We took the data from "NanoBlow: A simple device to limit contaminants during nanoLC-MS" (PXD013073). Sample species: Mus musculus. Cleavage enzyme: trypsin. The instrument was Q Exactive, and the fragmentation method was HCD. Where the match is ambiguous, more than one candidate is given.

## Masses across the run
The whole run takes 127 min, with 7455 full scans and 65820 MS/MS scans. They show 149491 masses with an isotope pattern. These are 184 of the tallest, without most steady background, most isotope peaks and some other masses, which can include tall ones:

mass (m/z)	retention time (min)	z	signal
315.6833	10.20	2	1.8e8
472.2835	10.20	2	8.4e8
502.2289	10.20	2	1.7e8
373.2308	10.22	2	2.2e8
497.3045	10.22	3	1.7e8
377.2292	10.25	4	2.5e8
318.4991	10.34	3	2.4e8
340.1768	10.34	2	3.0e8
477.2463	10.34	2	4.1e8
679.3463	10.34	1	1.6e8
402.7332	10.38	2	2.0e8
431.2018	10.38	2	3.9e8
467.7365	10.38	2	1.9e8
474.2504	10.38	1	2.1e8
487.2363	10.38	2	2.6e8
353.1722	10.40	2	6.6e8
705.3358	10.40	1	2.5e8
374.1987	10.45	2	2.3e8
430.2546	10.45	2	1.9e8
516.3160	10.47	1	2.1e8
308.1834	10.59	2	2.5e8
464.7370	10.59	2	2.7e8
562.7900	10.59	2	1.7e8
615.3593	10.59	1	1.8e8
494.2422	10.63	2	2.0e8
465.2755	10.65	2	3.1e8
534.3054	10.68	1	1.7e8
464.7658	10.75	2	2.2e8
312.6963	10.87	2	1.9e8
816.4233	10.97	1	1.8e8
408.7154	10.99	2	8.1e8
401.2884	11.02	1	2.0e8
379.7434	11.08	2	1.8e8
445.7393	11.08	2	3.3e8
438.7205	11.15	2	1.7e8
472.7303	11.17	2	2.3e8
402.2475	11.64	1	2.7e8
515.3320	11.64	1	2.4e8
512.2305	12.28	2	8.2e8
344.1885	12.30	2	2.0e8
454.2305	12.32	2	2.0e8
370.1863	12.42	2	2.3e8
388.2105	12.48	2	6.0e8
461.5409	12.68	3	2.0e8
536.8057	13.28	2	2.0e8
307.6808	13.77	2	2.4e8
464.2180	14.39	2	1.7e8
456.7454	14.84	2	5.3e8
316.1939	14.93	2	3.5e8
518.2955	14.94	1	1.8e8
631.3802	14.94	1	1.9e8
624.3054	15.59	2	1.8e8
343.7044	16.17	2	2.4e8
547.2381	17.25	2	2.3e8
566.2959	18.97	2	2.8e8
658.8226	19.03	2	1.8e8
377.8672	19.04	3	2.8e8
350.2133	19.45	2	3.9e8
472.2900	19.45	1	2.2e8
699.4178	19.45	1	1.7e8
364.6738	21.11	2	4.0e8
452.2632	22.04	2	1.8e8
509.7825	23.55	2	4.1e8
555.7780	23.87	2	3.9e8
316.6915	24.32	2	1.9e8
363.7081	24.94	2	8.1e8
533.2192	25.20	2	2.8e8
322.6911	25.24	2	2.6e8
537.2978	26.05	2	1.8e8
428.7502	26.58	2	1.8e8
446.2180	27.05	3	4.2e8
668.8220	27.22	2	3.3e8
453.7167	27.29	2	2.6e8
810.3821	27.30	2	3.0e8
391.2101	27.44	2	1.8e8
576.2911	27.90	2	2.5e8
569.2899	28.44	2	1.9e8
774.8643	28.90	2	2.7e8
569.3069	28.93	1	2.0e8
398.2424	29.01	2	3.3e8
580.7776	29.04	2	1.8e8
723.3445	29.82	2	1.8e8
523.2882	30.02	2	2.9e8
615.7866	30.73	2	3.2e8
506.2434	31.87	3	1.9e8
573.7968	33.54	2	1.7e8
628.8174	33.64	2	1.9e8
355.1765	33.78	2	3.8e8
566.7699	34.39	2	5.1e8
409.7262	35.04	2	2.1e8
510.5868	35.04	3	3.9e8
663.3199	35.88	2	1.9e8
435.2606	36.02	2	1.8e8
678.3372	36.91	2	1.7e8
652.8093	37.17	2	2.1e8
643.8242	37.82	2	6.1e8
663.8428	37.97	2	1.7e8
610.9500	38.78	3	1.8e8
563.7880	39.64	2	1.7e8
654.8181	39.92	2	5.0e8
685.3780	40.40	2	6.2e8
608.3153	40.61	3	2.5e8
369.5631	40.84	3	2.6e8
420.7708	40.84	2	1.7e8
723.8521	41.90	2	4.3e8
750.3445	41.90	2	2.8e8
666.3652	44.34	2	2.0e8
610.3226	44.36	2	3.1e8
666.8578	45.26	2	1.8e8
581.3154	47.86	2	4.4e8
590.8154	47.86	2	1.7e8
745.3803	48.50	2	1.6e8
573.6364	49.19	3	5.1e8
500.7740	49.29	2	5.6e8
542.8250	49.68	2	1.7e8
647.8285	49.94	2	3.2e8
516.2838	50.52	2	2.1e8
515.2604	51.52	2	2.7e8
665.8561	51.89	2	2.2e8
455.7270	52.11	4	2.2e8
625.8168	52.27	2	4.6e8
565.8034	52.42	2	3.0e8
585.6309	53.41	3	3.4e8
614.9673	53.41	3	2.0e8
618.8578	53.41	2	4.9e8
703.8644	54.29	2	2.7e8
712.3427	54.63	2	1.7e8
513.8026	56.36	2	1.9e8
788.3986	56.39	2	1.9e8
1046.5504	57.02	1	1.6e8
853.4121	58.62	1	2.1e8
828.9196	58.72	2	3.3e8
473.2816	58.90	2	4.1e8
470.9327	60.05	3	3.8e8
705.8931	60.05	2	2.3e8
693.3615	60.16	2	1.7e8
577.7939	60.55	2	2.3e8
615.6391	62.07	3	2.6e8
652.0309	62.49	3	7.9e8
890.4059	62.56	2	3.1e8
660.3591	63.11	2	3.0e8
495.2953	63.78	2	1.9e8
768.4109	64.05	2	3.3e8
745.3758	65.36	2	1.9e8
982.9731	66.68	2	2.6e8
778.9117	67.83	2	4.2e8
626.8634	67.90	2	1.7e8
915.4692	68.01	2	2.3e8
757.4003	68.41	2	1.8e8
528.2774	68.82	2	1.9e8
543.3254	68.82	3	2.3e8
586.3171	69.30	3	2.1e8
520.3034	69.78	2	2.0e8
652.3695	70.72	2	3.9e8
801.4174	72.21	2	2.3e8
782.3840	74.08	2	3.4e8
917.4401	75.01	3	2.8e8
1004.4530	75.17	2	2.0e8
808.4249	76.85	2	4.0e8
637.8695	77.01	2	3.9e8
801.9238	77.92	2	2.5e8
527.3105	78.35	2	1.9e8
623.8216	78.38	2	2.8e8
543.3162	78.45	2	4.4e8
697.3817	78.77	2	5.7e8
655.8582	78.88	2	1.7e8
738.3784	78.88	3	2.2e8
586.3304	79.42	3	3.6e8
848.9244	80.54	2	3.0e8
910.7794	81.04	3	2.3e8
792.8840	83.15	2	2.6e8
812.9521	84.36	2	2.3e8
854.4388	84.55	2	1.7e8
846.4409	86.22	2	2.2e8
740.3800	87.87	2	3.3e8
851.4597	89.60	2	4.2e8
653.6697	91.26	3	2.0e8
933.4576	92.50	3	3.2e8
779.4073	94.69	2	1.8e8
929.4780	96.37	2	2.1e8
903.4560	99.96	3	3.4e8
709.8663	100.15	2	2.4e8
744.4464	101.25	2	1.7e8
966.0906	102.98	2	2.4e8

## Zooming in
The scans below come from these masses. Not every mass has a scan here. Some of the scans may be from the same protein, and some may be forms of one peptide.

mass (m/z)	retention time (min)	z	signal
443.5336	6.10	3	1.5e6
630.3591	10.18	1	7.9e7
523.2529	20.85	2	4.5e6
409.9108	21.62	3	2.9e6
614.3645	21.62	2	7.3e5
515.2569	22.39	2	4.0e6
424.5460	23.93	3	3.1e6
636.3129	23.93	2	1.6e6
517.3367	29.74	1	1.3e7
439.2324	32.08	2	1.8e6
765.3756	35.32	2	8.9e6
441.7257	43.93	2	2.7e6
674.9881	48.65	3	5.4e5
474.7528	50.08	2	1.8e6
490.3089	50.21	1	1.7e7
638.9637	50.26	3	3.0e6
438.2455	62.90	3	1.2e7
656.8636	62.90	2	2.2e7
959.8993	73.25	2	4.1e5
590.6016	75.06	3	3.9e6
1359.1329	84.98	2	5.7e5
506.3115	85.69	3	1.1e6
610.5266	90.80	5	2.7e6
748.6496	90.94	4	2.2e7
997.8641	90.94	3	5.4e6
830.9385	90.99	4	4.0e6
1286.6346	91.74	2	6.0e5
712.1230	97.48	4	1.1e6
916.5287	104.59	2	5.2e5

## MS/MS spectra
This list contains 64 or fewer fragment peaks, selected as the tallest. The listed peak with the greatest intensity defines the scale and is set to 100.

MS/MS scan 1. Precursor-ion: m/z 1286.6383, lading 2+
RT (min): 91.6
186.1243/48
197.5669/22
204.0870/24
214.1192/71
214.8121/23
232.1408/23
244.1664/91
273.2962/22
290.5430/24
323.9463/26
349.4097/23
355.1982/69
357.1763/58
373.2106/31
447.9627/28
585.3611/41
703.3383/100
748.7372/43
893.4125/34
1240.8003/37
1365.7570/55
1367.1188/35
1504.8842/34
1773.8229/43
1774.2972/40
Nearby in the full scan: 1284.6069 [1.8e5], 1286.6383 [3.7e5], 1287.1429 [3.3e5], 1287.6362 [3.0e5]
Assigned peaks: 244.17 = y2 +PK, 373.21 = y3 +E, 585.36 = y5 +LV, 1365.76 = y11, 357.18 = b3 +LDQ, 893.41 = b7, 355.20 = y3-H2O
Peptide call: LDQLFEM(+15.99)ADQYQYQVVLVEPK
Probability correct: 0.90
Competing matches: none close
Source protein: 2',3'-cyclic-nucleotide 3'-phosphodiesterase (Cnp, P16330)

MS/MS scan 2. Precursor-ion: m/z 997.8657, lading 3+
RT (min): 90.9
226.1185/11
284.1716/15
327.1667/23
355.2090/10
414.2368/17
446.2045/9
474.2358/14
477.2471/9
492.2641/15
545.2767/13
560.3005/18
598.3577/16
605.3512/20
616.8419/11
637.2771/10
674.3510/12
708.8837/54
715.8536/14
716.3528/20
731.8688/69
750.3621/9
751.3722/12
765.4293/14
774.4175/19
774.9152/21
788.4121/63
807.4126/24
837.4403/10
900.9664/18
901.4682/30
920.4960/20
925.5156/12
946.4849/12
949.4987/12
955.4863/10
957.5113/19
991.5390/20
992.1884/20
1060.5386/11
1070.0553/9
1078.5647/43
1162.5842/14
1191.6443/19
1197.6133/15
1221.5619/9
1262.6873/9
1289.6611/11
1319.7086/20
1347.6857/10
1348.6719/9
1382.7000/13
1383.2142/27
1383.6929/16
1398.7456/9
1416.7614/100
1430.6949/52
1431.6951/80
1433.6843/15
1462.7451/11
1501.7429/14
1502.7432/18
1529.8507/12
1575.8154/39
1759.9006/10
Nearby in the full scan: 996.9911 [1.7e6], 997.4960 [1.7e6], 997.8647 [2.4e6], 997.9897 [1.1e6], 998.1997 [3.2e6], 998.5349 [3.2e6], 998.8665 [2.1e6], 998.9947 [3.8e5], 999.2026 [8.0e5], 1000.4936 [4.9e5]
Assigned peaks: 284.17 = y2 +HK, 355.21 = y3 +A, 492.26 = y4 +H, 605.35 = y5 +L, 807.41 = y7 +SD, 920.50 = y8 +L, 991.54 = y9 +A, 1078.56 = y10 +S, 1191.64 = y11 +L, 1262.69 = y12 +A, 1319.71 = y13 +G, 1416.76 = y14 +P, 708.88 = y14++, 1529.85 = y15 +L, 765.43 = y15++, 1759.90 = y17 +DD, 1197.61 = y24++, 1289.66 = y26++ +AL, 1382.70 = y28++ +AD, 414.24 = b4, 598.36 = b6 +AL, 925.52 = b10, 560.30 = b12++ +GH, 616.84 = b13++ +L, 674.35 = b14++ +D, 1462.75 = b15 +D, 731.87 = b15++, 1575.82 = b16 +L, 788.41 = b16++, 900.97 = b19++ +PGA, 957.51 = b20++ +L, 1398.75 = y14-H2O, 837.44 = b9-NH3, 992.19 = p-NH3+++, 226.12 = internal PGA, 901.47 = b19++ isotope
Peptide call: KVADALANAAGHLDDLPGALSALSDLHAHK
Probability correct: 0.99
Competing matches: none close
Source protein: a variant or close relative of Hemoglobin subunit alpha (Hba, P01942)

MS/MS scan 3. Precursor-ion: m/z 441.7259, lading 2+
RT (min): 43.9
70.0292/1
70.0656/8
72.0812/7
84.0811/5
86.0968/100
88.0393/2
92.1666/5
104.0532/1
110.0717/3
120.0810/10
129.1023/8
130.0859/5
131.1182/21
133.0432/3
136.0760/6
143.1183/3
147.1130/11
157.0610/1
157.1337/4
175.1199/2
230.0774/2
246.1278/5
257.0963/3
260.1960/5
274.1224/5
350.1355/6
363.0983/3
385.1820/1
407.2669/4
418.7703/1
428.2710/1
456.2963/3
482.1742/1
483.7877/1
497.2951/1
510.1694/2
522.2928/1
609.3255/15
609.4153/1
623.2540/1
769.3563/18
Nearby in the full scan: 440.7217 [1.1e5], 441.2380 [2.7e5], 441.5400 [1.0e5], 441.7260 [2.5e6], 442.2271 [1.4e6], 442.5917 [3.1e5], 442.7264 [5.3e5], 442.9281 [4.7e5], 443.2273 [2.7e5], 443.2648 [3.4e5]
Assigned peaks: 147.11 = y1 +K, 260.20 = y2 +L, 407.27 = y3 +F, 522.29 = y4 +D, 609.33 = y5 +S, 769.36 = y6 +C(+57.02), 385.18 = y6++, 274.12 = b2 +LC(+57.02), 623.25 = b5 +SDF, 129.10 = y1-H2O, 130.09 = y1-NH3, 246.13 = a2, 350.14 = internal SDF, 363.10 = internal C(+57.02)SD, 510.17 = internal C(+57.02)SDF, 84.08 = immonium K-NH3, 86.10 = immonium L/I, 88.04 = immonium D, 120.08 = immonium F, 133.04 = immonium C(cam)
Peptide call: LC(+57.02)SDFLK
Probability correct: 0.99
Competing matches: none close
Source protein: Uncharacterized protein KIAA0513 (Kiaa0513, Q8R0A7)

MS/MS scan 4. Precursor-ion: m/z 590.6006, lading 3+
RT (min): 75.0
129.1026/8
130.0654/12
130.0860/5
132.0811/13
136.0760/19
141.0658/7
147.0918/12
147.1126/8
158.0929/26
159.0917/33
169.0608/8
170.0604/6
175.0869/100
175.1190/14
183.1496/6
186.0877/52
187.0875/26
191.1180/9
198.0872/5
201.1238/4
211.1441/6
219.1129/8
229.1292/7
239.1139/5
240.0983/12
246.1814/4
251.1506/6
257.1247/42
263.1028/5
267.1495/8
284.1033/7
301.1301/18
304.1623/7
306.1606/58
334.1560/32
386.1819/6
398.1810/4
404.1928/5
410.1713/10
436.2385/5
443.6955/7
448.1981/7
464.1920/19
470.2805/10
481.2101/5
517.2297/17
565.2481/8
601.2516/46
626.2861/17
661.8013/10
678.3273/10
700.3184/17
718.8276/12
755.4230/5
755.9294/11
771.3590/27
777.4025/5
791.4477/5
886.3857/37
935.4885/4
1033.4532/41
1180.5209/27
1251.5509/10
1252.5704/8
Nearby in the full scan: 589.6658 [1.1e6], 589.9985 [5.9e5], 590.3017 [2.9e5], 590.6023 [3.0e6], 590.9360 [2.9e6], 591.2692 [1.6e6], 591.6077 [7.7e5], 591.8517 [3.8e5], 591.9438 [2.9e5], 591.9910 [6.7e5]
Assigned peaks: 175.12 = y1 +R, 304.16 = y2 +E, 464.19 = y3 +C(+57.02), 601.25 = y4 +H, 301.13 = y4++, 700.32 = y5 +V, 771.36 = y6 +A, 386.18 = y6++, 886.39 = y7 +D, 443.70 = y7++, 1033.45 = y8 +F, 517.23 = y8++, 1180.52 = y9 +F, 1251.55 = y10 +A, 626.29 = y10++, 661.80 = y11++ +A, 718.83 = y12++ +N, 334.16 = b2 +FW, 448.20 = b3 +N, 158.09 = y1-NH3, 306.16 = a2, 186.09 = internal NA, 191.12 = internal AF-CO, 219.11 = internal AF, 257.12 = internal NAA, 263.10 = internal FD, 404.19 = internal NAAF, 410.17 = internal FFD, 481.21 = internal AFFD, 159.09 = immonium W
Peptide call: FWNAAFFDAVHC(+57.02)ER
Probability correct: 0.99
Competing matches: none close
Source protein: Uncharacterized protein KIAA0513 (Kiaa0513, Q8R0A7)

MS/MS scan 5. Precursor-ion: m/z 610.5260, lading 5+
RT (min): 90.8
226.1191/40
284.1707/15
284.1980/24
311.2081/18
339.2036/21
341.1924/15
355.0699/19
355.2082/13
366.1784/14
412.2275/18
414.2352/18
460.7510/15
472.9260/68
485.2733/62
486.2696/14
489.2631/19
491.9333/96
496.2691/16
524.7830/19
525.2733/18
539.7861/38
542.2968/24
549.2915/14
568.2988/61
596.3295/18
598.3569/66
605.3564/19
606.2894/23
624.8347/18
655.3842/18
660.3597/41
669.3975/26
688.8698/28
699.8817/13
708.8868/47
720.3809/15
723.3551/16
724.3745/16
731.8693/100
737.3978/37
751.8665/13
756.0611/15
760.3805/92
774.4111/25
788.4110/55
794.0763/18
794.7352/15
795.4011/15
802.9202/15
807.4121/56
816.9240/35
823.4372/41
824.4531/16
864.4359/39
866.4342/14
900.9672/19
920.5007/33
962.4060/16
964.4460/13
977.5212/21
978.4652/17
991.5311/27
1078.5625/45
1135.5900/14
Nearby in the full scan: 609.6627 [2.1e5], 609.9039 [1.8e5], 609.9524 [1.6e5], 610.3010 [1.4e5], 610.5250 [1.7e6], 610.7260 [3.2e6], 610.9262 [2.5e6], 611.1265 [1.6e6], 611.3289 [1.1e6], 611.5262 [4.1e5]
Assigned peaks: -
Peptide call: none found

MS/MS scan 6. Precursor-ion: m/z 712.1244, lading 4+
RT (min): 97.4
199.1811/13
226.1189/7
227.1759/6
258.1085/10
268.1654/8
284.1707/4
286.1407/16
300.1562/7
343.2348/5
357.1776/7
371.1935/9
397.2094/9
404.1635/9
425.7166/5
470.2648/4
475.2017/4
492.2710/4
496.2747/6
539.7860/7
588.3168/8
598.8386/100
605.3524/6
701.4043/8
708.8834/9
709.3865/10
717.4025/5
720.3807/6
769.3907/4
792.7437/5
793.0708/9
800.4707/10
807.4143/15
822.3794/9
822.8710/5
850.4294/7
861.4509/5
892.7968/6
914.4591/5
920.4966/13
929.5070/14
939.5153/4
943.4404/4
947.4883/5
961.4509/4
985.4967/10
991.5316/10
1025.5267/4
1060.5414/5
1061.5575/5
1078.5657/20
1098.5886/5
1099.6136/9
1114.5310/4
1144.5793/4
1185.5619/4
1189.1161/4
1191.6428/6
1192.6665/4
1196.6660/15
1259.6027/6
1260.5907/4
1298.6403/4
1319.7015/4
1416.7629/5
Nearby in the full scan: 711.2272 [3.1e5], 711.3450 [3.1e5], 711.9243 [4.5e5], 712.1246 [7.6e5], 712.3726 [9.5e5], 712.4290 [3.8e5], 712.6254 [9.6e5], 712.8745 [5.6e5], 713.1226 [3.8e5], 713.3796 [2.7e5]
Assigned peaks: 284.17 = y2 +HK, 492.27 = y4 +HA, 605.35 = y5 +L, 720.38 = y6 +D, 807.41 = y7 +S, 920.50 = y8 +L, 991.53 = y9 +A, 496.27 = y9++, 1078.57 = y10 +S, 539.79 = y10++, 1191.64 = y11 +L, 1319.70 = y13 +GA, 1416.76 = y14 +P, 708.88 = y14++, 1060.54 = y21++, 792.74 = y24+++ +ANA, 286.14 = b3 +VAD, 357.18 = b4 +A, 470.26 = b5 +L, 588.32 = y5-NH3, 1144.58 = y23-NH3++, 226.12 = internal PGA, 258.11 = internal ADA, 268.17 = internal LPG, 300.16 = internal DAL, 371.19 = internal ADAL, 709.39 = y14++ isotope
Peptide call: VADALANAAGHLD(-18.01)DLPGALSALSDLHAHK
Probability correct: 0.40
Competing matches: VADALANAAGHLDD(-18.01)LPGALSALSDLHAHK (0.40); anything else (0.20)
Localization is not certain.
Source protein: a variant or close relative of Hemoglobin subunit alpha (Hba, P01942)

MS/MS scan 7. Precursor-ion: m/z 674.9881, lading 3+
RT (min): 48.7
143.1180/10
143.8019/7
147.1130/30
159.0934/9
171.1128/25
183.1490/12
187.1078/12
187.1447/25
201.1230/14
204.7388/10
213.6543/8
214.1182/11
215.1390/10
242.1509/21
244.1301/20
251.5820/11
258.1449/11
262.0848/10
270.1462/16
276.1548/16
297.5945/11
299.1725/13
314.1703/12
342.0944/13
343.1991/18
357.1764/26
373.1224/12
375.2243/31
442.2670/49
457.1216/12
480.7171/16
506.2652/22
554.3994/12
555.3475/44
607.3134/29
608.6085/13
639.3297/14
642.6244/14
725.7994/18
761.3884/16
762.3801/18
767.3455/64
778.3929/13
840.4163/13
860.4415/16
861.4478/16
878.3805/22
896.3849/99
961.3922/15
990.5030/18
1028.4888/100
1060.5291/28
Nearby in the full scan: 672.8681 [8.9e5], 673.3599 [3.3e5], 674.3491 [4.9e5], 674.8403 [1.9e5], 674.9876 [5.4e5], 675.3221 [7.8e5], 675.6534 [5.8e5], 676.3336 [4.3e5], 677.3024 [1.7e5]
Assigned peaks: 147.11 = y1 +K, 276.15 = y2 +E, 375.22 = y3 +V, 506.27 = y4 +M, 607.31 = y5 +T, 767.35 = y6 +C(+57.02), 896.38 = y7 +E, 244.13 = b2 +KD, 343.20 = b3 +V, 442.27 = b4 +V, 555.35 = b5 +I, 1028.49 = b9, 258.14 = y2-H2O, 878.38 = y7-H2O, 725.80 = y12-H2O++, 242.15 = internal IQ, 262.08 = internal C(+57.02)T, 314.17 = internal DVV, 357.18 = internal IQD
Peptide call: KDVVIQDDDVEC(+57.02)TMVEK
Probability correct: 0.99
Competing matches: none close
Source protein: Protein kinase C beta type (Prkcb, P68404) (or a close relative)

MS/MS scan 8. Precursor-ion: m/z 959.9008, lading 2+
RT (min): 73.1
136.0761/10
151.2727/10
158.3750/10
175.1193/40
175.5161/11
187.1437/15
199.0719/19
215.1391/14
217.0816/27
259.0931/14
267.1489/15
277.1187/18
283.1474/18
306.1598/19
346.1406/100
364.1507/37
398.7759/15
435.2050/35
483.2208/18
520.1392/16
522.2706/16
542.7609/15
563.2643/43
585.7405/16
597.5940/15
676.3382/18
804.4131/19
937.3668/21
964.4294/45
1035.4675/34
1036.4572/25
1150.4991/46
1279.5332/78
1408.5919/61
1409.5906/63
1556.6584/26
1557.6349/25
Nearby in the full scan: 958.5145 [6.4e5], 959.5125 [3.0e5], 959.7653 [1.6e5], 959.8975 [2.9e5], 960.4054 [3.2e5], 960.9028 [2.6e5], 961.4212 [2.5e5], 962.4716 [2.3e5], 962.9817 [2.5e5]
Assigned peaks: 175.12 = y1 +R, 306.16 = y2 +M, 435.21 = y3 +E, 563.26 = y4 +Q, 676.34 = y5 +L, 804.41 = y6 +Q, 964.43 = y7 +C(+57.02), 1035.47 = y8 +A, 1150.50 = y9 +D, 1279.53 = y10 +E, 1408.59 = y11 +E, 217.08 = b2 +DT, 364.15 = b3 +F, 199.07 = b2-H2O, 346.14 = b3-H2O, 937.37 = b8-H2O, 259.09 = internal EE, 277.12 = internal FE, 1409.59 = y11 isotope
Peptide call: DTFFEEDAC(+57.02)QLQEMR
Probability correct: 0.99
Competing matches: none close
Source protein: Microtubule cross-linking factor 3 (Mtcl3, Q6NZL0)

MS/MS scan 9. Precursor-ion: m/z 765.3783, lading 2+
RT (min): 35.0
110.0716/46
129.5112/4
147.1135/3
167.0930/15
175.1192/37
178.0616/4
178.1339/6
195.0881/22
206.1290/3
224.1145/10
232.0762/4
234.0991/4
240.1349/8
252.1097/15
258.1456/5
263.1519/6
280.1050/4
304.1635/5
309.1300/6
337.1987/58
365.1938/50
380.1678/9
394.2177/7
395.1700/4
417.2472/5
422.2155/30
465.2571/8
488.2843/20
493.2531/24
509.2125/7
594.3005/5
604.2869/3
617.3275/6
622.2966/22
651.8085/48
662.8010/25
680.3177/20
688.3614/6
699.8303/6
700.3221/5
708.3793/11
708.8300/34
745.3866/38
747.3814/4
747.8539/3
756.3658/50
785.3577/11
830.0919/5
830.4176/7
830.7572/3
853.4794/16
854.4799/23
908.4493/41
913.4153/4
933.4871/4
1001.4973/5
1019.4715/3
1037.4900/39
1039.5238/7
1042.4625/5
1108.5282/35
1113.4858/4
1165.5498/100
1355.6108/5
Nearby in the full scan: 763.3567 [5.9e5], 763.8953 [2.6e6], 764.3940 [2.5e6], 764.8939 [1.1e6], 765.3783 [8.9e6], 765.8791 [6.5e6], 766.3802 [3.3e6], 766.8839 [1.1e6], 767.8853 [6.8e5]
Assigned peaks: 175.12 = y1 +R, 304.16 = y2 +E, 417.25 = y3 +L, 488.28 = y4 +A, 617.33 = y5 +E, 688.36 = y6 +A, 745.39 = y7 +G, 908.45 = y8 +Y, 1037.49 = y9 +E, 1108.53 = y10 +A, 1165.55 = y11 +G, 651.81 = y12++ +H, 680.32 = y13++ +G, 708.83 = y14++ +G, 365.19 = b4, 422.22 = b5 +G, 493.25 = b6 +A, 622.30 = b7 +E, 785.36 = b8 +Y, 913.42 = b10 +GA, 1042.46 = b11 +E, 1113.49 = b12 +A, 1355.61 = b14 +LE, 1019.47 = y9-H2O, 699.83 = y14-H2O++, 700.32 = y14-NH3++, 604.29 = b7-H2O, 337.20 = a4, 394.22 = a5, 465.26 = a6, 594.30 = a7, 756.37 = p-H2O++, 167.09 = internal GH-CO, 195.09 = internal GH, 252.11 = internal GGH, 309.13 = internal GGHG, 395.17 = internal HGAE, 110.07 = immonium H
Peptide call: IGGHGAEYGAEALER
Probability correct: 0.99
Competing matches: none close
Source protein: Hemoglobin subunit alpha (Hba, P01942) (or a close relative)

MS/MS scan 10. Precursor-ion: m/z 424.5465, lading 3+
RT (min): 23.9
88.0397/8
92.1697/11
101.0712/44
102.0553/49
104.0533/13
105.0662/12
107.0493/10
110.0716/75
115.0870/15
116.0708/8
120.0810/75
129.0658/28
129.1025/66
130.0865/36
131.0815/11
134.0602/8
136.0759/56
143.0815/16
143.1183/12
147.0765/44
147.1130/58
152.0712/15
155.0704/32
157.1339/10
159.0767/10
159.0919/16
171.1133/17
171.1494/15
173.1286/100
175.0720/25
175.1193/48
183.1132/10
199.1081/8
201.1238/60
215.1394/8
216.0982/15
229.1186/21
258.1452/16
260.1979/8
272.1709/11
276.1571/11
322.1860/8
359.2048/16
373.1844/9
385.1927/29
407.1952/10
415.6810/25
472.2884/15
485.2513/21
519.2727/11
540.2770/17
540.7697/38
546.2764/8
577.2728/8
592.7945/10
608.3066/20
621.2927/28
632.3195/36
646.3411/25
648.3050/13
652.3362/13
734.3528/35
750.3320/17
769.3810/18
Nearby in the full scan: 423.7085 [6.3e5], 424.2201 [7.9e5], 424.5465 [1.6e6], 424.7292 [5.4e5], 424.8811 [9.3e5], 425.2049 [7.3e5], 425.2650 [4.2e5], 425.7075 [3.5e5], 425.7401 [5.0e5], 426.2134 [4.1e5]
Assigned peaks: 175.12 = y1 +R, 272.17 = y2 +P, 359.20 = y3 +S, 472.29 = y4 +L, 632.32 = y5 +C(+57.02), 769.38 = y6 +H, 385.19 = y6++, 485.25 = y8++ +SL, 592.79 = y10++ +SQ, 175.07 = b2 +SS, 540.28 = y9-H2O++, 540.77 = y9-NH3++, 147.08 = a2, 101.07 = immonium Q, 110.07 = immonium H
Peptide call: SSQSLHC(+57.02)LSPR
Probability correct: 0.99
Competing matches: none close
Source protein: Copine-6 (Cpne6, Q9Z140)

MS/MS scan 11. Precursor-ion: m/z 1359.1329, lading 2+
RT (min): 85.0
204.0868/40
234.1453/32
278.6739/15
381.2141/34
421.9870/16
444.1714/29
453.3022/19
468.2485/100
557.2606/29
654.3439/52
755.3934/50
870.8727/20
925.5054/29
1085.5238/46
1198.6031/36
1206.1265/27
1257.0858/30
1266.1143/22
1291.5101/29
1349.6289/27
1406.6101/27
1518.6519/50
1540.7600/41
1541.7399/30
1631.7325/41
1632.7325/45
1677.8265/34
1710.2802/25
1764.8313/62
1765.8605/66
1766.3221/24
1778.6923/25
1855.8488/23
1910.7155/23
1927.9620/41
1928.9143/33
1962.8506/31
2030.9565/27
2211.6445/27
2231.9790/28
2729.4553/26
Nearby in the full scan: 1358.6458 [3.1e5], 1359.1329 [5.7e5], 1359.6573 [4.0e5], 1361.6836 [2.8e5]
Assigned peaks: 234.15 = y2 +SK, 381.21 = y3 +F, 468.25 = y4 +S, 654.34 = y6 +SV, 755.39 = y7 +T, 925.51 = y9 +GI, 1085.52 = y10 +C(+57.02), 1198.60 = y11 +I, 1541.74 = y14 +DN(+0.98)I, 1765.86 = y16 +SH, 1928.91 = y17 +Y, 1266.11 = y22++, 444.17 = b4, 557.26 = b5 +L, 1291.51 = b11, 1632.73 = b14 +N(+0.98)II, 1962.85 = b17 +C(+57.02)GI, 1257.09 = y22-H2O++, 2231.98 = b20-H2O
Peptide call: ADQELMTYSHDN(+0.98)IIC(+57.02)GITSVSFSK
Probability correct: 0.50
Competing matches: ADQELMTYSHDNIIC(+57.02)GITSVSFSK picked at isotope +1 (0.35); anything else (0.15)
The extra dalton could be deamidation or an isotope peak.
Source protein: Guanine nucleotide-binding protein G(I)/G(S)/G(T) subunit beta-1 (Gnb1, P62874)

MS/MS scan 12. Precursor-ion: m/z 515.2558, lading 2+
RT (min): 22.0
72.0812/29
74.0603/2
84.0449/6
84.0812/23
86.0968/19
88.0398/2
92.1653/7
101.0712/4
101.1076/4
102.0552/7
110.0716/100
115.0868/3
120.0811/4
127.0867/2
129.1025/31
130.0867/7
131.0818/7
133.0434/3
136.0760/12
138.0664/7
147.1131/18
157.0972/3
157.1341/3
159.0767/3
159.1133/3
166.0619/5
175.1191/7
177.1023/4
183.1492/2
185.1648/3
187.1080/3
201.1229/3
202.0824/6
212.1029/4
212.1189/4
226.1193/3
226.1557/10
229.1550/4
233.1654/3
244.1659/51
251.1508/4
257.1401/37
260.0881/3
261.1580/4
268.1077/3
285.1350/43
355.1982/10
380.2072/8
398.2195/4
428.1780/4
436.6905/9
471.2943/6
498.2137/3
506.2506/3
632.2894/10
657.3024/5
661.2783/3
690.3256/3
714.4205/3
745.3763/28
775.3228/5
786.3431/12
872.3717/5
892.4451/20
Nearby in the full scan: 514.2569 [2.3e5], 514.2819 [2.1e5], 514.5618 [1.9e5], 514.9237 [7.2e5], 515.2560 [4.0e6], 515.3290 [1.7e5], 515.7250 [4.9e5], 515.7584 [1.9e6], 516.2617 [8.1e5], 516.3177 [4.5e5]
Assigned peaks: 147.11 = y1 +K, 244.17 = y2 +P, 632.29 = y6, 745.38 = y7 +I, 892.45 = y8 +F, 285.14 = b2 +HF, 398.22 = b3 +I, 657.30 = b6 +SGD, 786.34 = b7 +E, 129.10 = y1-H2O, 130.09 = y1-NH3, 226.16 = y2-H2O, 355.20 = y3-H2O, 380.21 = b3-H2O, 257.14 = a2, 506.25 = p-H2O++, 201.12 = internal IS, 233.17 = internal FI-CO, 260.09 = internal SGD, 261.16 = internal FI, 84.04 = immonium E-H2O, 84.08 = immonium K-NH3, 86.10 = immonium L/I, 88.04 = immonium D, 101.11 = immonium K, 102.06 = immonium E, 110.07 = immonium H, 120.08 = immonium F
Peptide call: HFISGDEPK
Probability correct: 0.99
Competing matches: none close
Source protein: 2',3'-cyclic-nucleotide 3'-phosphodiesterase (Cnp, P16330)

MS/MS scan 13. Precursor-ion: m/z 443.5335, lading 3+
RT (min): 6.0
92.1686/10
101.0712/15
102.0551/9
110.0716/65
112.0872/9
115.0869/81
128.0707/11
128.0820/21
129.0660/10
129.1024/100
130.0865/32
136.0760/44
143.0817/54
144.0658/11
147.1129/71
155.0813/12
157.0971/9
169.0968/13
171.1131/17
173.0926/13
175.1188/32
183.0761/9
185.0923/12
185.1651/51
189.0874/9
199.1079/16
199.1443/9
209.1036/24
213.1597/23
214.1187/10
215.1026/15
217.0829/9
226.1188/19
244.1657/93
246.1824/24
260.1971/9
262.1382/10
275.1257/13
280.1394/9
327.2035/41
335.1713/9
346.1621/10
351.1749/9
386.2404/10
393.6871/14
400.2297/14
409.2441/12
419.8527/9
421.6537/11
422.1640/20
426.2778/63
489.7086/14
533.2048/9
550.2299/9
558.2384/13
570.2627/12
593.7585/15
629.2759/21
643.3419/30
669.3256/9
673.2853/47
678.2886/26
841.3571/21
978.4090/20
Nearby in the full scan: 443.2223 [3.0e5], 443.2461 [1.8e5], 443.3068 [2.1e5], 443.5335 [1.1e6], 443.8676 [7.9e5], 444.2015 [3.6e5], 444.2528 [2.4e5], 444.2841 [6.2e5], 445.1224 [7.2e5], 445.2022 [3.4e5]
Assigned peaks: 147.11 = y1 +K, 262.14 = y2 +D, 550.23 = y4 +QC(+57.02), 678.29 = y6 +GA, 841.36 = y7 +Y, 978.41 = y8 +H, 489.71 = y8++, 558.24 = y9++ +H, 593.76 = y10++ +A, 629.28 = y11++ +A, 419.85 = y11+++, 143.08 = b2 +AA, 214.12 = b3 +A, 351.17 = b4 +H, 129.10 = y1-H2O, 130.09 = y1-NH3, 533.20 = y4-NH3, 115.09 = a2, 280.14 = internal AAH, 346.16 = internal AHH, 101.07 = immonium Q, 110.07 = immonium H, 136.08 = immonium Y
Peptide call: AAAHHYGAQC(+57.02)DK
Probability correct: 0.99
Competing matches: none close
Source protein: NADH dehydrogenase [ubiquinone] 1 alpha subcomplex subunit 8 (Ndufa8, Q9DCJ5)

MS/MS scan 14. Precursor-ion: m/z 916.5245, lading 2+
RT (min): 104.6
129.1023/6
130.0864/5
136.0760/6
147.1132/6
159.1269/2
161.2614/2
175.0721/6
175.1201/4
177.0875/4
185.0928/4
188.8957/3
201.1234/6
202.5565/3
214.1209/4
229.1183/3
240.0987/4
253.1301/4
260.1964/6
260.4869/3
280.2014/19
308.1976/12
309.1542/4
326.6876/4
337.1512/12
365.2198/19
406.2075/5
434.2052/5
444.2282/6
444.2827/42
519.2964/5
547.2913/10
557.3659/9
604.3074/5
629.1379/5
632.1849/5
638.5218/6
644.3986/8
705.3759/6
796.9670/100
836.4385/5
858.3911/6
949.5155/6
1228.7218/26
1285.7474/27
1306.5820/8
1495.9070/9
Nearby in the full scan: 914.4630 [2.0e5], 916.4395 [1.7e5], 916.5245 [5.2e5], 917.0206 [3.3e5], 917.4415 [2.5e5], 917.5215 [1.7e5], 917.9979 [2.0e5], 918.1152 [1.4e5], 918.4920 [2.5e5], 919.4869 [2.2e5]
Assigned peaks: 147.11 = y1 +K, 260.20 = y2 +L, 444.28 = y4 +PS, 557.37 = y5 +L, 644.40 = y6 +S, 1228.72 = y12, 1285.75 = y13 +G, 796.97 = y16++ +PPL, 240.10 = b2 +(-17.03)-QQ, 337.15 = b3 +P, 434.21 = b4 +P, 547.29 = b5 +L, 604.31 = b6 +G, 129.10 = y1-H2O, 130.09 = y1-NH3, 858.39 = b9-NH3, 309.15 = a3, 406.21 = a4, 519.30 = a5, 175.07 = internal SS, 185.09 = internal PS, 201.12 = internal SL, 308.20 = internal PPL, 365.22 = internal PPLG
Peptide call: (-17.03)-QQPPLGPSSSLLSLPSLK
Probability correct: 0.99
Competing matches: none close
Source protein: TBC1 domain family member 10B (Tbc1d10b, Q8BHL3)

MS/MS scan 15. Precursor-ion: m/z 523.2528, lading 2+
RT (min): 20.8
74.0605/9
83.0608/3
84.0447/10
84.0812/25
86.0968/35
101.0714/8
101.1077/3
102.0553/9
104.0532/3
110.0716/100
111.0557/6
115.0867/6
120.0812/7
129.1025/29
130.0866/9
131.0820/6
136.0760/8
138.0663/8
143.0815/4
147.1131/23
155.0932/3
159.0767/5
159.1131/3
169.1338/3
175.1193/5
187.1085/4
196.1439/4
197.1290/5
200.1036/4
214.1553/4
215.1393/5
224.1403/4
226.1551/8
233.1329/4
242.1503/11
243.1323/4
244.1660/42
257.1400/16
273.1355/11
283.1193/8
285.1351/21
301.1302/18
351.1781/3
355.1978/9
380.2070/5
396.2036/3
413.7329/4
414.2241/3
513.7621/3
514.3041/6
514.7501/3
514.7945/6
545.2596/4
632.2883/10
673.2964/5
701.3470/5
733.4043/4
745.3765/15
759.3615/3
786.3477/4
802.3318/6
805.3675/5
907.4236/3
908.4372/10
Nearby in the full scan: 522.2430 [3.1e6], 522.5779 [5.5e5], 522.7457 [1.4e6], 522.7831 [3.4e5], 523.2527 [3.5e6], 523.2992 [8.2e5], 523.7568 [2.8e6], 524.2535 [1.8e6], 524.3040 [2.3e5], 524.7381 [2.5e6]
Assigned peaks: -
Peptide call: unassigned

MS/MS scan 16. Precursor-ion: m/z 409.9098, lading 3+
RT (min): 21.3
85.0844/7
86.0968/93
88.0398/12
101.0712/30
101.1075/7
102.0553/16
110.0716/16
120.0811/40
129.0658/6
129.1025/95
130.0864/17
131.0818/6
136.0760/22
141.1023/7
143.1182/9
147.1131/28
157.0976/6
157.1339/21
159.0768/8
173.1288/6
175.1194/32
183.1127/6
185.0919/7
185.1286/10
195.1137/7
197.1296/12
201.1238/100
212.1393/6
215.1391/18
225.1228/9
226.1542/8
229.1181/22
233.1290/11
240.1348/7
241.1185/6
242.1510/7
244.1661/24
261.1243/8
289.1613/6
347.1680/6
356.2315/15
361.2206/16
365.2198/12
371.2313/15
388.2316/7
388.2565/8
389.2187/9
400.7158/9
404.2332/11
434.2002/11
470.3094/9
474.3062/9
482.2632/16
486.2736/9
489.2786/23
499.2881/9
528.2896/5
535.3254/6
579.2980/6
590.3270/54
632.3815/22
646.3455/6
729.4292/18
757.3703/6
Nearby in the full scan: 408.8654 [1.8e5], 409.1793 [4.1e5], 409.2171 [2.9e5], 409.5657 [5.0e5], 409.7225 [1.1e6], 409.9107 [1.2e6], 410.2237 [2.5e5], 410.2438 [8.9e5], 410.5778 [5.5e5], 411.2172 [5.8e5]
Assigned peaks: 147.11 = y1 +K, 244.17 = y2 +P, 535.33 = y4 +YK, 632.38 = y5 +P, 729.43 = y6 +P, 365.22 = y6++, 371.23 = b3 +KEI, 499.29 = b4 +Q, 129.10 = y1-H2O, 130.09 = y1-NH3, 226.15 = y2-H2O, 240.13 = b2-H2O, 241.12 = b2-NH3, 482.26 = b4-NH3, 101.11 = a1, 404.23 = p-NH3+++, 389.22 = internal PYK, 486.27 = internal PPYK, 86.10 = immonium L/I, 101.07 = immonium Q, 102.06 = immonium E, 136.08 = immonium Y
Peptide call: KEIQPPYKPK
Probability correct: 0.99
Competing matches: none close
Source protein: Protein kinase C beta type (Prkcb, P68404)

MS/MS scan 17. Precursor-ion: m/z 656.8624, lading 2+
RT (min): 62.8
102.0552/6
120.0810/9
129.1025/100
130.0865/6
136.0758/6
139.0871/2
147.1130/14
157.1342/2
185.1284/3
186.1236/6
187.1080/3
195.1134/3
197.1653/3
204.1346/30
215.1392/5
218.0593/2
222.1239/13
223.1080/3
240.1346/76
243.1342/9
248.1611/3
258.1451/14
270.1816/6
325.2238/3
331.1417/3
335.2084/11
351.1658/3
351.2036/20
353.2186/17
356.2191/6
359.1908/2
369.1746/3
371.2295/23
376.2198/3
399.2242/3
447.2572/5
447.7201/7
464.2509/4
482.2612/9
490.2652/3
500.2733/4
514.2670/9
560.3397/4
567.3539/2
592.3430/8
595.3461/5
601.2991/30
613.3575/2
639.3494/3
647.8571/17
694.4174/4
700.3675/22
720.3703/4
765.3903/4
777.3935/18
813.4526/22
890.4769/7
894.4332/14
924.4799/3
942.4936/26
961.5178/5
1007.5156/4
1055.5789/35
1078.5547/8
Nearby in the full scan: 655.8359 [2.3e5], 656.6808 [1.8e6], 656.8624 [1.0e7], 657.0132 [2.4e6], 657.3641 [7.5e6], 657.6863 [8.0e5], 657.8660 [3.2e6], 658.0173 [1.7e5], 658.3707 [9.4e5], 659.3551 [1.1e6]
Assigned peaks: 147.11 = y1 +K, 204.13 = y2 +G, 351.20 = y3 +F, 514.27 = y4 +Y, 601.30 = y5 +S, 700.37 = y6 +V, 813.45 = y7 +L, 942.49 = y8 +E, 1055.58 = y9 +L, 592.34 = y10++ +K, 258.15 = b2 +EK, 371.23 = b3 +L, 500.27 = b4 +E, 613.36 = b5 +L, 129.10 = y1-H2O, 130.09 = y1-NH3, 186.12 = y2-H2O, 187.11 = y2-NH3, 924.48 = y8-H2O, 240.13 = b2-H2O, 353.22 = b3-H2O, 482.26 = b4-H2O, 595.35 = b5-H2O, 694.42 = b6-H2O, 102.06 = a1, 647.86 = p-H2O++, 215.14 = internal LE-CO, 243.13 = internal LE, 356.22 = internal LEL, 120.08 = immonium F, 136.08 = immonium Y
Peptide call: EKLELVSYFGK
Probability correct: 0.99
Competing matches: none close
Source protein: 2',3'-cyclic-nucleotide 3'-phosphodiesterase (Cnp, P16330)

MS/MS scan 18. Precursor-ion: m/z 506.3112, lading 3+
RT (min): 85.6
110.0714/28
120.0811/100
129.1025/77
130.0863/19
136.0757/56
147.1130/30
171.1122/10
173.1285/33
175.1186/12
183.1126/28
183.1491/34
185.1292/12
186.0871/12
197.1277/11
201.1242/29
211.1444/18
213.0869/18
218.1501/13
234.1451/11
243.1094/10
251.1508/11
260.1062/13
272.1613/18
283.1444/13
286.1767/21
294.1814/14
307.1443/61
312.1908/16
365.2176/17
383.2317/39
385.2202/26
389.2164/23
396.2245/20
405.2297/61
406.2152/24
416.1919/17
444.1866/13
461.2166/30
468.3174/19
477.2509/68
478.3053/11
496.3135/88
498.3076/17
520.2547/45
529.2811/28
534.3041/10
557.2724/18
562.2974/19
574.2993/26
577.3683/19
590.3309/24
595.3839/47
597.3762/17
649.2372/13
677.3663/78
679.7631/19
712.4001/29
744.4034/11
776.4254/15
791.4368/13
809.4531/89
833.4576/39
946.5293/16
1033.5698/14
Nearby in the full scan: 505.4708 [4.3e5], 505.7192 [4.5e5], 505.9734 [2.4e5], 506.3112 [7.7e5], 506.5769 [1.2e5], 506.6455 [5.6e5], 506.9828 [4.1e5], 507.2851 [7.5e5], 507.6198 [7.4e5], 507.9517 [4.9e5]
Assigned peaks: 147.11 = y1 +K, 385.22 = y3 +HT, 498.31 = y4 +L, 597.38 = y5 +V, 712.40 = y6 +D, 809.45 = y7 +P, 405.23 = y7++, 211.14 = b2 +PL, 312.19 = b3 +T, 383.23 = b4 +A, 496.31 = b5 +L, 595.38 = b6 +V, 129.10 = y1-H2O, 130.09 = y1-NH3, 791.44 = y7-H2O, 396.22 = y7-H2O++, 294.18 = b3-H2O, 365.22 = b4-H2O, 478.31 = b5-H2O, 577.37 = b6-H2O, 183.15 = a2, 468.32 = a5, 286.18 = internal LTA, 562.30 = internal PDVLH, 110.07 = immonium H
Peptide call: PLTALVLPDVLHTK
Probability correct: 0.99
Competing matches: none close
Source protein: Diacylglycerol kinase theta (Dgkq, Q6P5E8)

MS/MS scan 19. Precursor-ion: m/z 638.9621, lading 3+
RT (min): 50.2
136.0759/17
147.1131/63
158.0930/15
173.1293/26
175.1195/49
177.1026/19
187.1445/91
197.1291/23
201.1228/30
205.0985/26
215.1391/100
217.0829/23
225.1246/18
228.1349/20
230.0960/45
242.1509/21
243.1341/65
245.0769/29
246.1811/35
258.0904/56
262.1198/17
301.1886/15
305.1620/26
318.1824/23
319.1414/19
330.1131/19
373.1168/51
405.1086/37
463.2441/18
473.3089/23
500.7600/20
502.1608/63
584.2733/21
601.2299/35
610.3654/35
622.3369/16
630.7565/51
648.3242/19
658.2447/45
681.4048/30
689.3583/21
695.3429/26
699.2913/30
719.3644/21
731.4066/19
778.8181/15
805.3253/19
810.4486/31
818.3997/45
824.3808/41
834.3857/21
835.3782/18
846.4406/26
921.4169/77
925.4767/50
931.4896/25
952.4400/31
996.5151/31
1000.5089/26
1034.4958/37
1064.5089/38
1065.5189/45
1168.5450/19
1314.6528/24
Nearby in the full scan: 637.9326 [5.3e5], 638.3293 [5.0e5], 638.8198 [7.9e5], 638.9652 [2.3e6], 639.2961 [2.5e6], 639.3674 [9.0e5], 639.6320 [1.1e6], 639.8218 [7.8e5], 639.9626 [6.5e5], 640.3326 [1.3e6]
Assigned peaks: 147.11 = y1 +K, 246.18 = y2 +V, 473.31 = y4 +NI, 610.37 = y5 +H, 681.40 = y6 +A, 810.45 = y7 +E, 925.48 = y8 +D, 463.24 = y8++, 996.52 = y9 +A, 1314.65 = y12 +GFN, 258.09 = b2 +PC(+57.02), 373.12 = b3 +D, 502.16 = b4 +E, 601.23 = b5 +V, 658.24 = b6 +G, 805.33 = b7 +F, 778.82 = b14++, 230.10 = a2, 319.14 = internal GFN, 405.11 = internal C(+57.02)DE
Peptide call: PC(+57.02)DEVGFNADEAHNIVK
Probability correct: 0.99
Competing matches: none close
Source protein: Dynein light chain Tctex-type 3 (Dynlt3, P56387)

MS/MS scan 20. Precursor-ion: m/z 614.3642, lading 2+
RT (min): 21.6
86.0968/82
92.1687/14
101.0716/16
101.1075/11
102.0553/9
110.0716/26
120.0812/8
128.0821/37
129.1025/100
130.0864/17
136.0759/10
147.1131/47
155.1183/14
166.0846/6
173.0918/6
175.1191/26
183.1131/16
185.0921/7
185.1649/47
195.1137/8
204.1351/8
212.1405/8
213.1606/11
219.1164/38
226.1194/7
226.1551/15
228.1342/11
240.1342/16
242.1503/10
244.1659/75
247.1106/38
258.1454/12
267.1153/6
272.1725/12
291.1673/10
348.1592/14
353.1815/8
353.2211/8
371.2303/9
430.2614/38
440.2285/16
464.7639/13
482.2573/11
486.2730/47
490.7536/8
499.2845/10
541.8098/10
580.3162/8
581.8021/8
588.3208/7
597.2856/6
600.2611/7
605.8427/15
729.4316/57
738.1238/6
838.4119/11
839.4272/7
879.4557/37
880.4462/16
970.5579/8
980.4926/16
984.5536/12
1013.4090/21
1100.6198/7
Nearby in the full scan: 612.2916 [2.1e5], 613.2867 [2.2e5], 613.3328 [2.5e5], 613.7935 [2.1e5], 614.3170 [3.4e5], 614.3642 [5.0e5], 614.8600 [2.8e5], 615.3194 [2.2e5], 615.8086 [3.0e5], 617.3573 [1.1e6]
The same neutral mass as scan 16, at another charge and at about the same time. Recurring here: scan 16's b3, b4, y1, y2 and y6.
Assigned peaks: 147.11 = y1 +K, 244.17 = y2 +P, 729.43 = y6, 258.15 = b2 +KE, 371.23 = b3 +I, 499.28 = b4 +Q, 984.55 = b8, 129.10 = y1-H2O, 130.09 = y1-NH3, 226.16 = y2-H2O, 240.13 = b2-H2O, 353.22 = b3-H2O, 482.26 = b4-NH3, 839.43 = b7-NH3, 101.11 = a1, 605.84 = p-NH3++, 486.27 = internal PPYK, 86.10 = immonium L/I, 101.07 = immonium Q, 102.06 = immonium E, 136.08 = immonium Y
Peptide call: KEIQPPYKPK
Probability correct: 0.99
Competing matches: none close
Source protein: Protein kinase C beta type (Prkcb, P68404)

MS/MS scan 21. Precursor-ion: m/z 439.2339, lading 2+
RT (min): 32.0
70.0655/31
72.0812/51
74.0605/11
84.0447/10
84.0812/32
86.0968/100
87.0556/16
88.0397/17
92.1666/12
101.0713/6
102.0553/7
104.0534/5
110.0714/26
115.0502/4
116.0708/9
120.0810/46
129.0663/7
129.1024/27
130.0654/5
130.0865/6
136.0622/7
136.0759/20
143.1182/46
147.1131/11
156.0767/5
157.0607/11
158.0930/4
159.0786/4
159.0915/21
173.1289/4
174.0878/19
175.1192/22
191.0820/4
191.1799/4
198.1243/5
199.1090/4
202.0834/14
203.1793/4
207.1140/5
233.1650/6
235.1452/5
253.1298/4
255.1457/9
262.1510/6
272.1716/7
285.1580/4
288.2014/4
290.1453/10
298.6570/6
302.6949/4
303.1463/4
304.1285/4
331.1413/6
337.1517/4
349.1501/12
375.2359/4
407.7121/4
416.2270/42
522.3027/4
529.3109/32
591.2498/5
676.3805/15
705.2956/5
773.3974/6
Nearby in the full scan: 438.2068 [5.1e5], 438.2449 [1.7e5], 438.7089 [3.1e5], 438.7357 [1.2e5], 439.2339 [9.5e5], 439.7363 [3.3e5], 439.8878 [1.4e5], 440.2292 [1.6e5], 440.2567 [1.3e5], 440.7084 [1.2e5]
Assigned peaks: 175.12 = y1 +R, 272.17 = y2 +P, 416.23 = y4 +GS, 529.31 = y5 +L, 676.38 = y6 +F, 202.08 = b2 +NS, 349.15 = b3 +F, 158.09 = y1-NH3, 255.15 = y2-NH3, 331.14 = b3-H2O, 87.06 = a1, 174.09 = a2, 70.07 = immonium P, 86.10 = immonium L/I, 120.08 = immonium F
Peptide call: NSFLGSPR
Probability correct: 0.99
Competing matches: none close
Source protein: Serine/threonine-protein kinase BRSK1 (Brsk1, Q5RJI5) (or a close relative)

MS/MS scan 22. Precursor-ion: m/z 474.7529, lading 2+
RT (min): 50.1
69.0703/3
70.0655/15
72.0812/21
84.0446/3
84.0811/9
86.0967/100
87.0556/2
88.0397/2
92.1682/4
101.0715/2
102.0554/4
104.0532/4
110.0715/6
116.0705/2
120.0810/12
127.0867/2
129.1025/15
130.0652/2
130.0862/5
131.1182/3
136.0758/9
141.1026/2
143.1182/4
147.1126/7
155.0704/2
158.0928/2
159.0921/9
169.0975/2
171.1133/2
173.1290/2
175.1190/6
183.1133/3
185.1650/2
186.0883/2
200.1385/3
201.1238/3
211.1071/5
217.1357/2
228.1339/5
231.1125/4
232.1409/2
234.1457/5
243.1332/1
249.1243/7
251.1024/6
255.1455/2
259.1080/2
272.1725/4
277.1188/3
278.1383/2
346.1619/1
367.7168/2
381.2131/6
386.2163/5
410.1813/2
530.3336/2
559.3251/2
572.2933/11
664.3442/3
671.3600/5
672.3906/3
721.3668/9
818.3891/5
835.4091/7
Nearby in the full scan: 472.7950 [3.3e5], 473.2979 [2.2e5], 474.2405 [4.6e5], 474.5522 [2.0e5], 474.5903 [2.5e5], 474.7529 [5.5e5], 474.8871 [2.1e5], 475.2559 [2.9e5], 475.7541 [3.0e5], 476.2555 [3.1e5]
Assigned peaks: 147.11 = y1 +K, 234.15 = y2 +S, 381.21 = y3 +F, 664.34 = y5 +PW, 721.37 = y6 +G, 835.41 = y7 +N, 228.13 = b2 +IN, 129.10 = y1-H2O, 130.09 = y1-NH3, 818.39 = y7-NH3, 211.11 = b2-NH3, 200.14 = a2, 70.07 = immonium P, 84.08 = immonium K-NH3, 86.10 = immonium L/I, 87.06 = immonium N, 120.08 = immonium F, 159.09 = immonium W
Peptide call: INGPWFSK
Probability correct: 0.99
Competing matches: none close
Source protein: cGMP-dependent 3',5'-cyclic phosphodiesterase (Pde2a, Q922S4)

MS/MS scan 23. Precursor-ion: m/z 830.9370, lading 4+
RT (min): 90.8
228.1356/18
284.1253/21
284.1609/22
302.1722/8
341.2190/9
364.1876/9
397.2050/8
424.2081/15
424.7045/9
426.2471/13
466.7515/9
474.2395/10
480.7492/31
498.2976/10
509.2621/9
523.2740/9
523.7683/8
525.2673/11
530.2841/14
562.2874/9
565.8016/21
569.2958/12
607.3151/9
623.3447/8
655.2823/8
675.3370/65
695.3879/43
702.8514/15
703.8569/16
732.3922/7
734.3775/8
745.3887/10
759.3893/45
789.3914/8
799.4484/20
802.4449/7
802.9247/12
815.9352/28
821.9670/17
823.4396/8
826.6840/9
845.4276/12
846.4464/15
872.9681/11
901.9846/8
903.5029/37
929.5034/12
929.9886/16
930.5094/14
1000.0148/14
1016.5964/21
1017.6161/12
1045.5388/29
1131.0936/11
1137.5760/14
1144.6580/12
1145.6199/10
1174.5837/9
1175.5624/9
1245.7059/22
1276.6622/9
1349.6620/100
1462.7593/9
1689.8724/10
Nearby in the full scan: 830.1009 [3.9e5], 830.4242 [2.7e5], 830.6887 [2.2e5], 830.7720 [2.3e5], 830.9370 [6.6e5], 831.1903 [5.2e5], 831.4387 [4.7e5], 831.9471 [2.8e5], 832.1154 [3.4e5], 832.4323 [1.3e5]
Assigned peaks: 695.39 = y5, 1137.58 = y9, 569.30 = y9++, 1349.66 = y11 +PD, 675.34 = y11++, 1462.76 = y12 +I, 1689.87 = y14 +LN, 901.98 = y15++ +I, 1131.09 = y20++, 397.21 = b4, 525.27 = b5 +Q, 823.44 = b9, 480.75 = b10++ +H, 530.28 = b11++ +V, 565.80 = b12++ +A, 759.39 = b16++, 815.94 = b17++ +I, 929.50 = b19++ +LN, 607.32 = b13-H2O++, 228.14 = internal LN, 284.13 = internal PAD, 341.22 = internal ILN, 655.28 = internal PDAYAH
Peptide call: IPADQGIAGHVATTGQILNIPDAYAHPLFYR picked at isotope +1
Probability correct: 0.70
Competing matches: IPADQGIAGHVATTGQILN(+0.98)IPDAYAHPLFYR (0.15); IPADQGIAGHVATTGQ(+0.98)ILNIPDAYAHPLFYR (0.05)
Source protein: cGMP-dependent 3',5'-cyclic phosphodiesterase (Pde2a, Q922S4)

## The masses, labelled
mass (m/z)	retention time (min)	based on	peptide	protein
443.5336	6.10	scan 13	AAAHHYGAQC(+57.02)DK	Ndufa8
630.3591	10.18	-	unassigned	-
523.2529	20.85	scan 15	unassigned	-
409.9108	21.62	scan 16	KEIQPPYKPK	Prkcb
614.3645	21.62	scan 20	KEIQPPYKPK	Prkcb
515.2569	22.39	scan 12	HFISGDEPK	Cnp
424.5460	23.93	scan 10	SSQSLHC(+57.02)LSPR	Cpne6
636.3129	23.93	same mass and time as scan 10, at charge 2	SSQSLHC(+57.02)LSPR	Cpne6
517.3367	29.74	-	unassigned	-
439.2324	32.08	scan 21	NSFLGSPR	Brsk1 (or a close relative)
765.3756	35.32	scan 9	IGGHGAEYGAEALER	Hba (or a close relative)
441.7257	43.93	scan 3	LC(+57.02)SDFLK	Kiaa0513
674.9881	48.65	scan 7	KDVVIQDDDVEC(+57.02)TMVEK	Prkcb (or a close relative)
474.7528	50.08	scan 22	INGPWFSK	Pde2a
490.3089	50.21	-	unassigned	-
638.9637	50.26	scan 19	PC(+57.02)DEVGFNADEAHNIVK	Dynlt3
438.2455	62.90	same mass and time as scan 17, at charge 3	EKLELVSYFGK	Cnp
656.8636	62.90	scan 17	EKLELVSYFGK	Cnp
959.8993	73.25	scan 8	DTFFEEDAC(+57.02)QLQEMR	Mtcl3
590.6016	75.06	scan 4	FWNAAFFDAVHC(+57.02)ER	Kiaa0513
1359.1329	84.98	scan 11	ADQELMTYSHDN(+0.98)IIC(+57.02)GITSVSFSK (uncertain)	Gnb1
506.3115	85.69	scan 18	PLTALVLPDVLHTK	Dgkq
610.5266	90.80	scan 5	unassigned	-
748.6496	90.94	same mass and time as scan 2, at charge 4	KVADALANAAGHLDDLPGALSALSDLHAHK	a variant or close relative of Hba
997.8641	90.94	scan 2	KVADALANAAGHLDDLPGALSALSDLHAHK	a variant or close relative of Hba
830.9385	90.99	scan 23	IPADQGIAGHVATTGQILNIPDAYAHPLFYR picked at isotope +1 (modification uncertain)	Pde2a
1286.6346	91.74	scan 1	LDQLFEM(+15.99)ADQYQYQVVLVEPK	Cnp
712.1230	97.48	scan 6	VADALANAAGHLD(-18.01)DLPGALSALSDLHAHK (site uncertain)	a variant or close relative of Hba
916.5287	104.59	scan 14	(-17.03)-QQPPLGPSSSLLSLPSLK	Tbc1d10b

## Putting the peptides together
- Scans 1, 12 and 17: 3 peptides of 2',3'-cyclic-nucleotide 3'-phosphodiesterase (Cnp, P16330). These scans cover residues 130-150 and 224-243 of its 420 residues.
- Scans 2, 6 and 9: 3 peptides of Hemoglobin subunit alpha (Hba, P01942) or of its close relatives.
- Scans 3 and 4: 2 peptides of Uncharacterized protein KIAA0513 (Kiaa0513, Q8R0A7). These scans cover residues 302-315 and 375-381 of its 407 residues.
- Scans 7, 16 and 20: 2 peptides of Protein kinase C beta type (Prkcb, P68404). These scans cover residues 375-391 and 611-620 of its 671 residues. 1 of the peptides could also come from a close relative.
- Scans 22 and 23: 2 peptides of cGMP-dependent 3',5'-cyclic phosphodiesterase (Pde2a, Q922S4). These scans cover residues 458-488 and 523-530 of its 939 residues.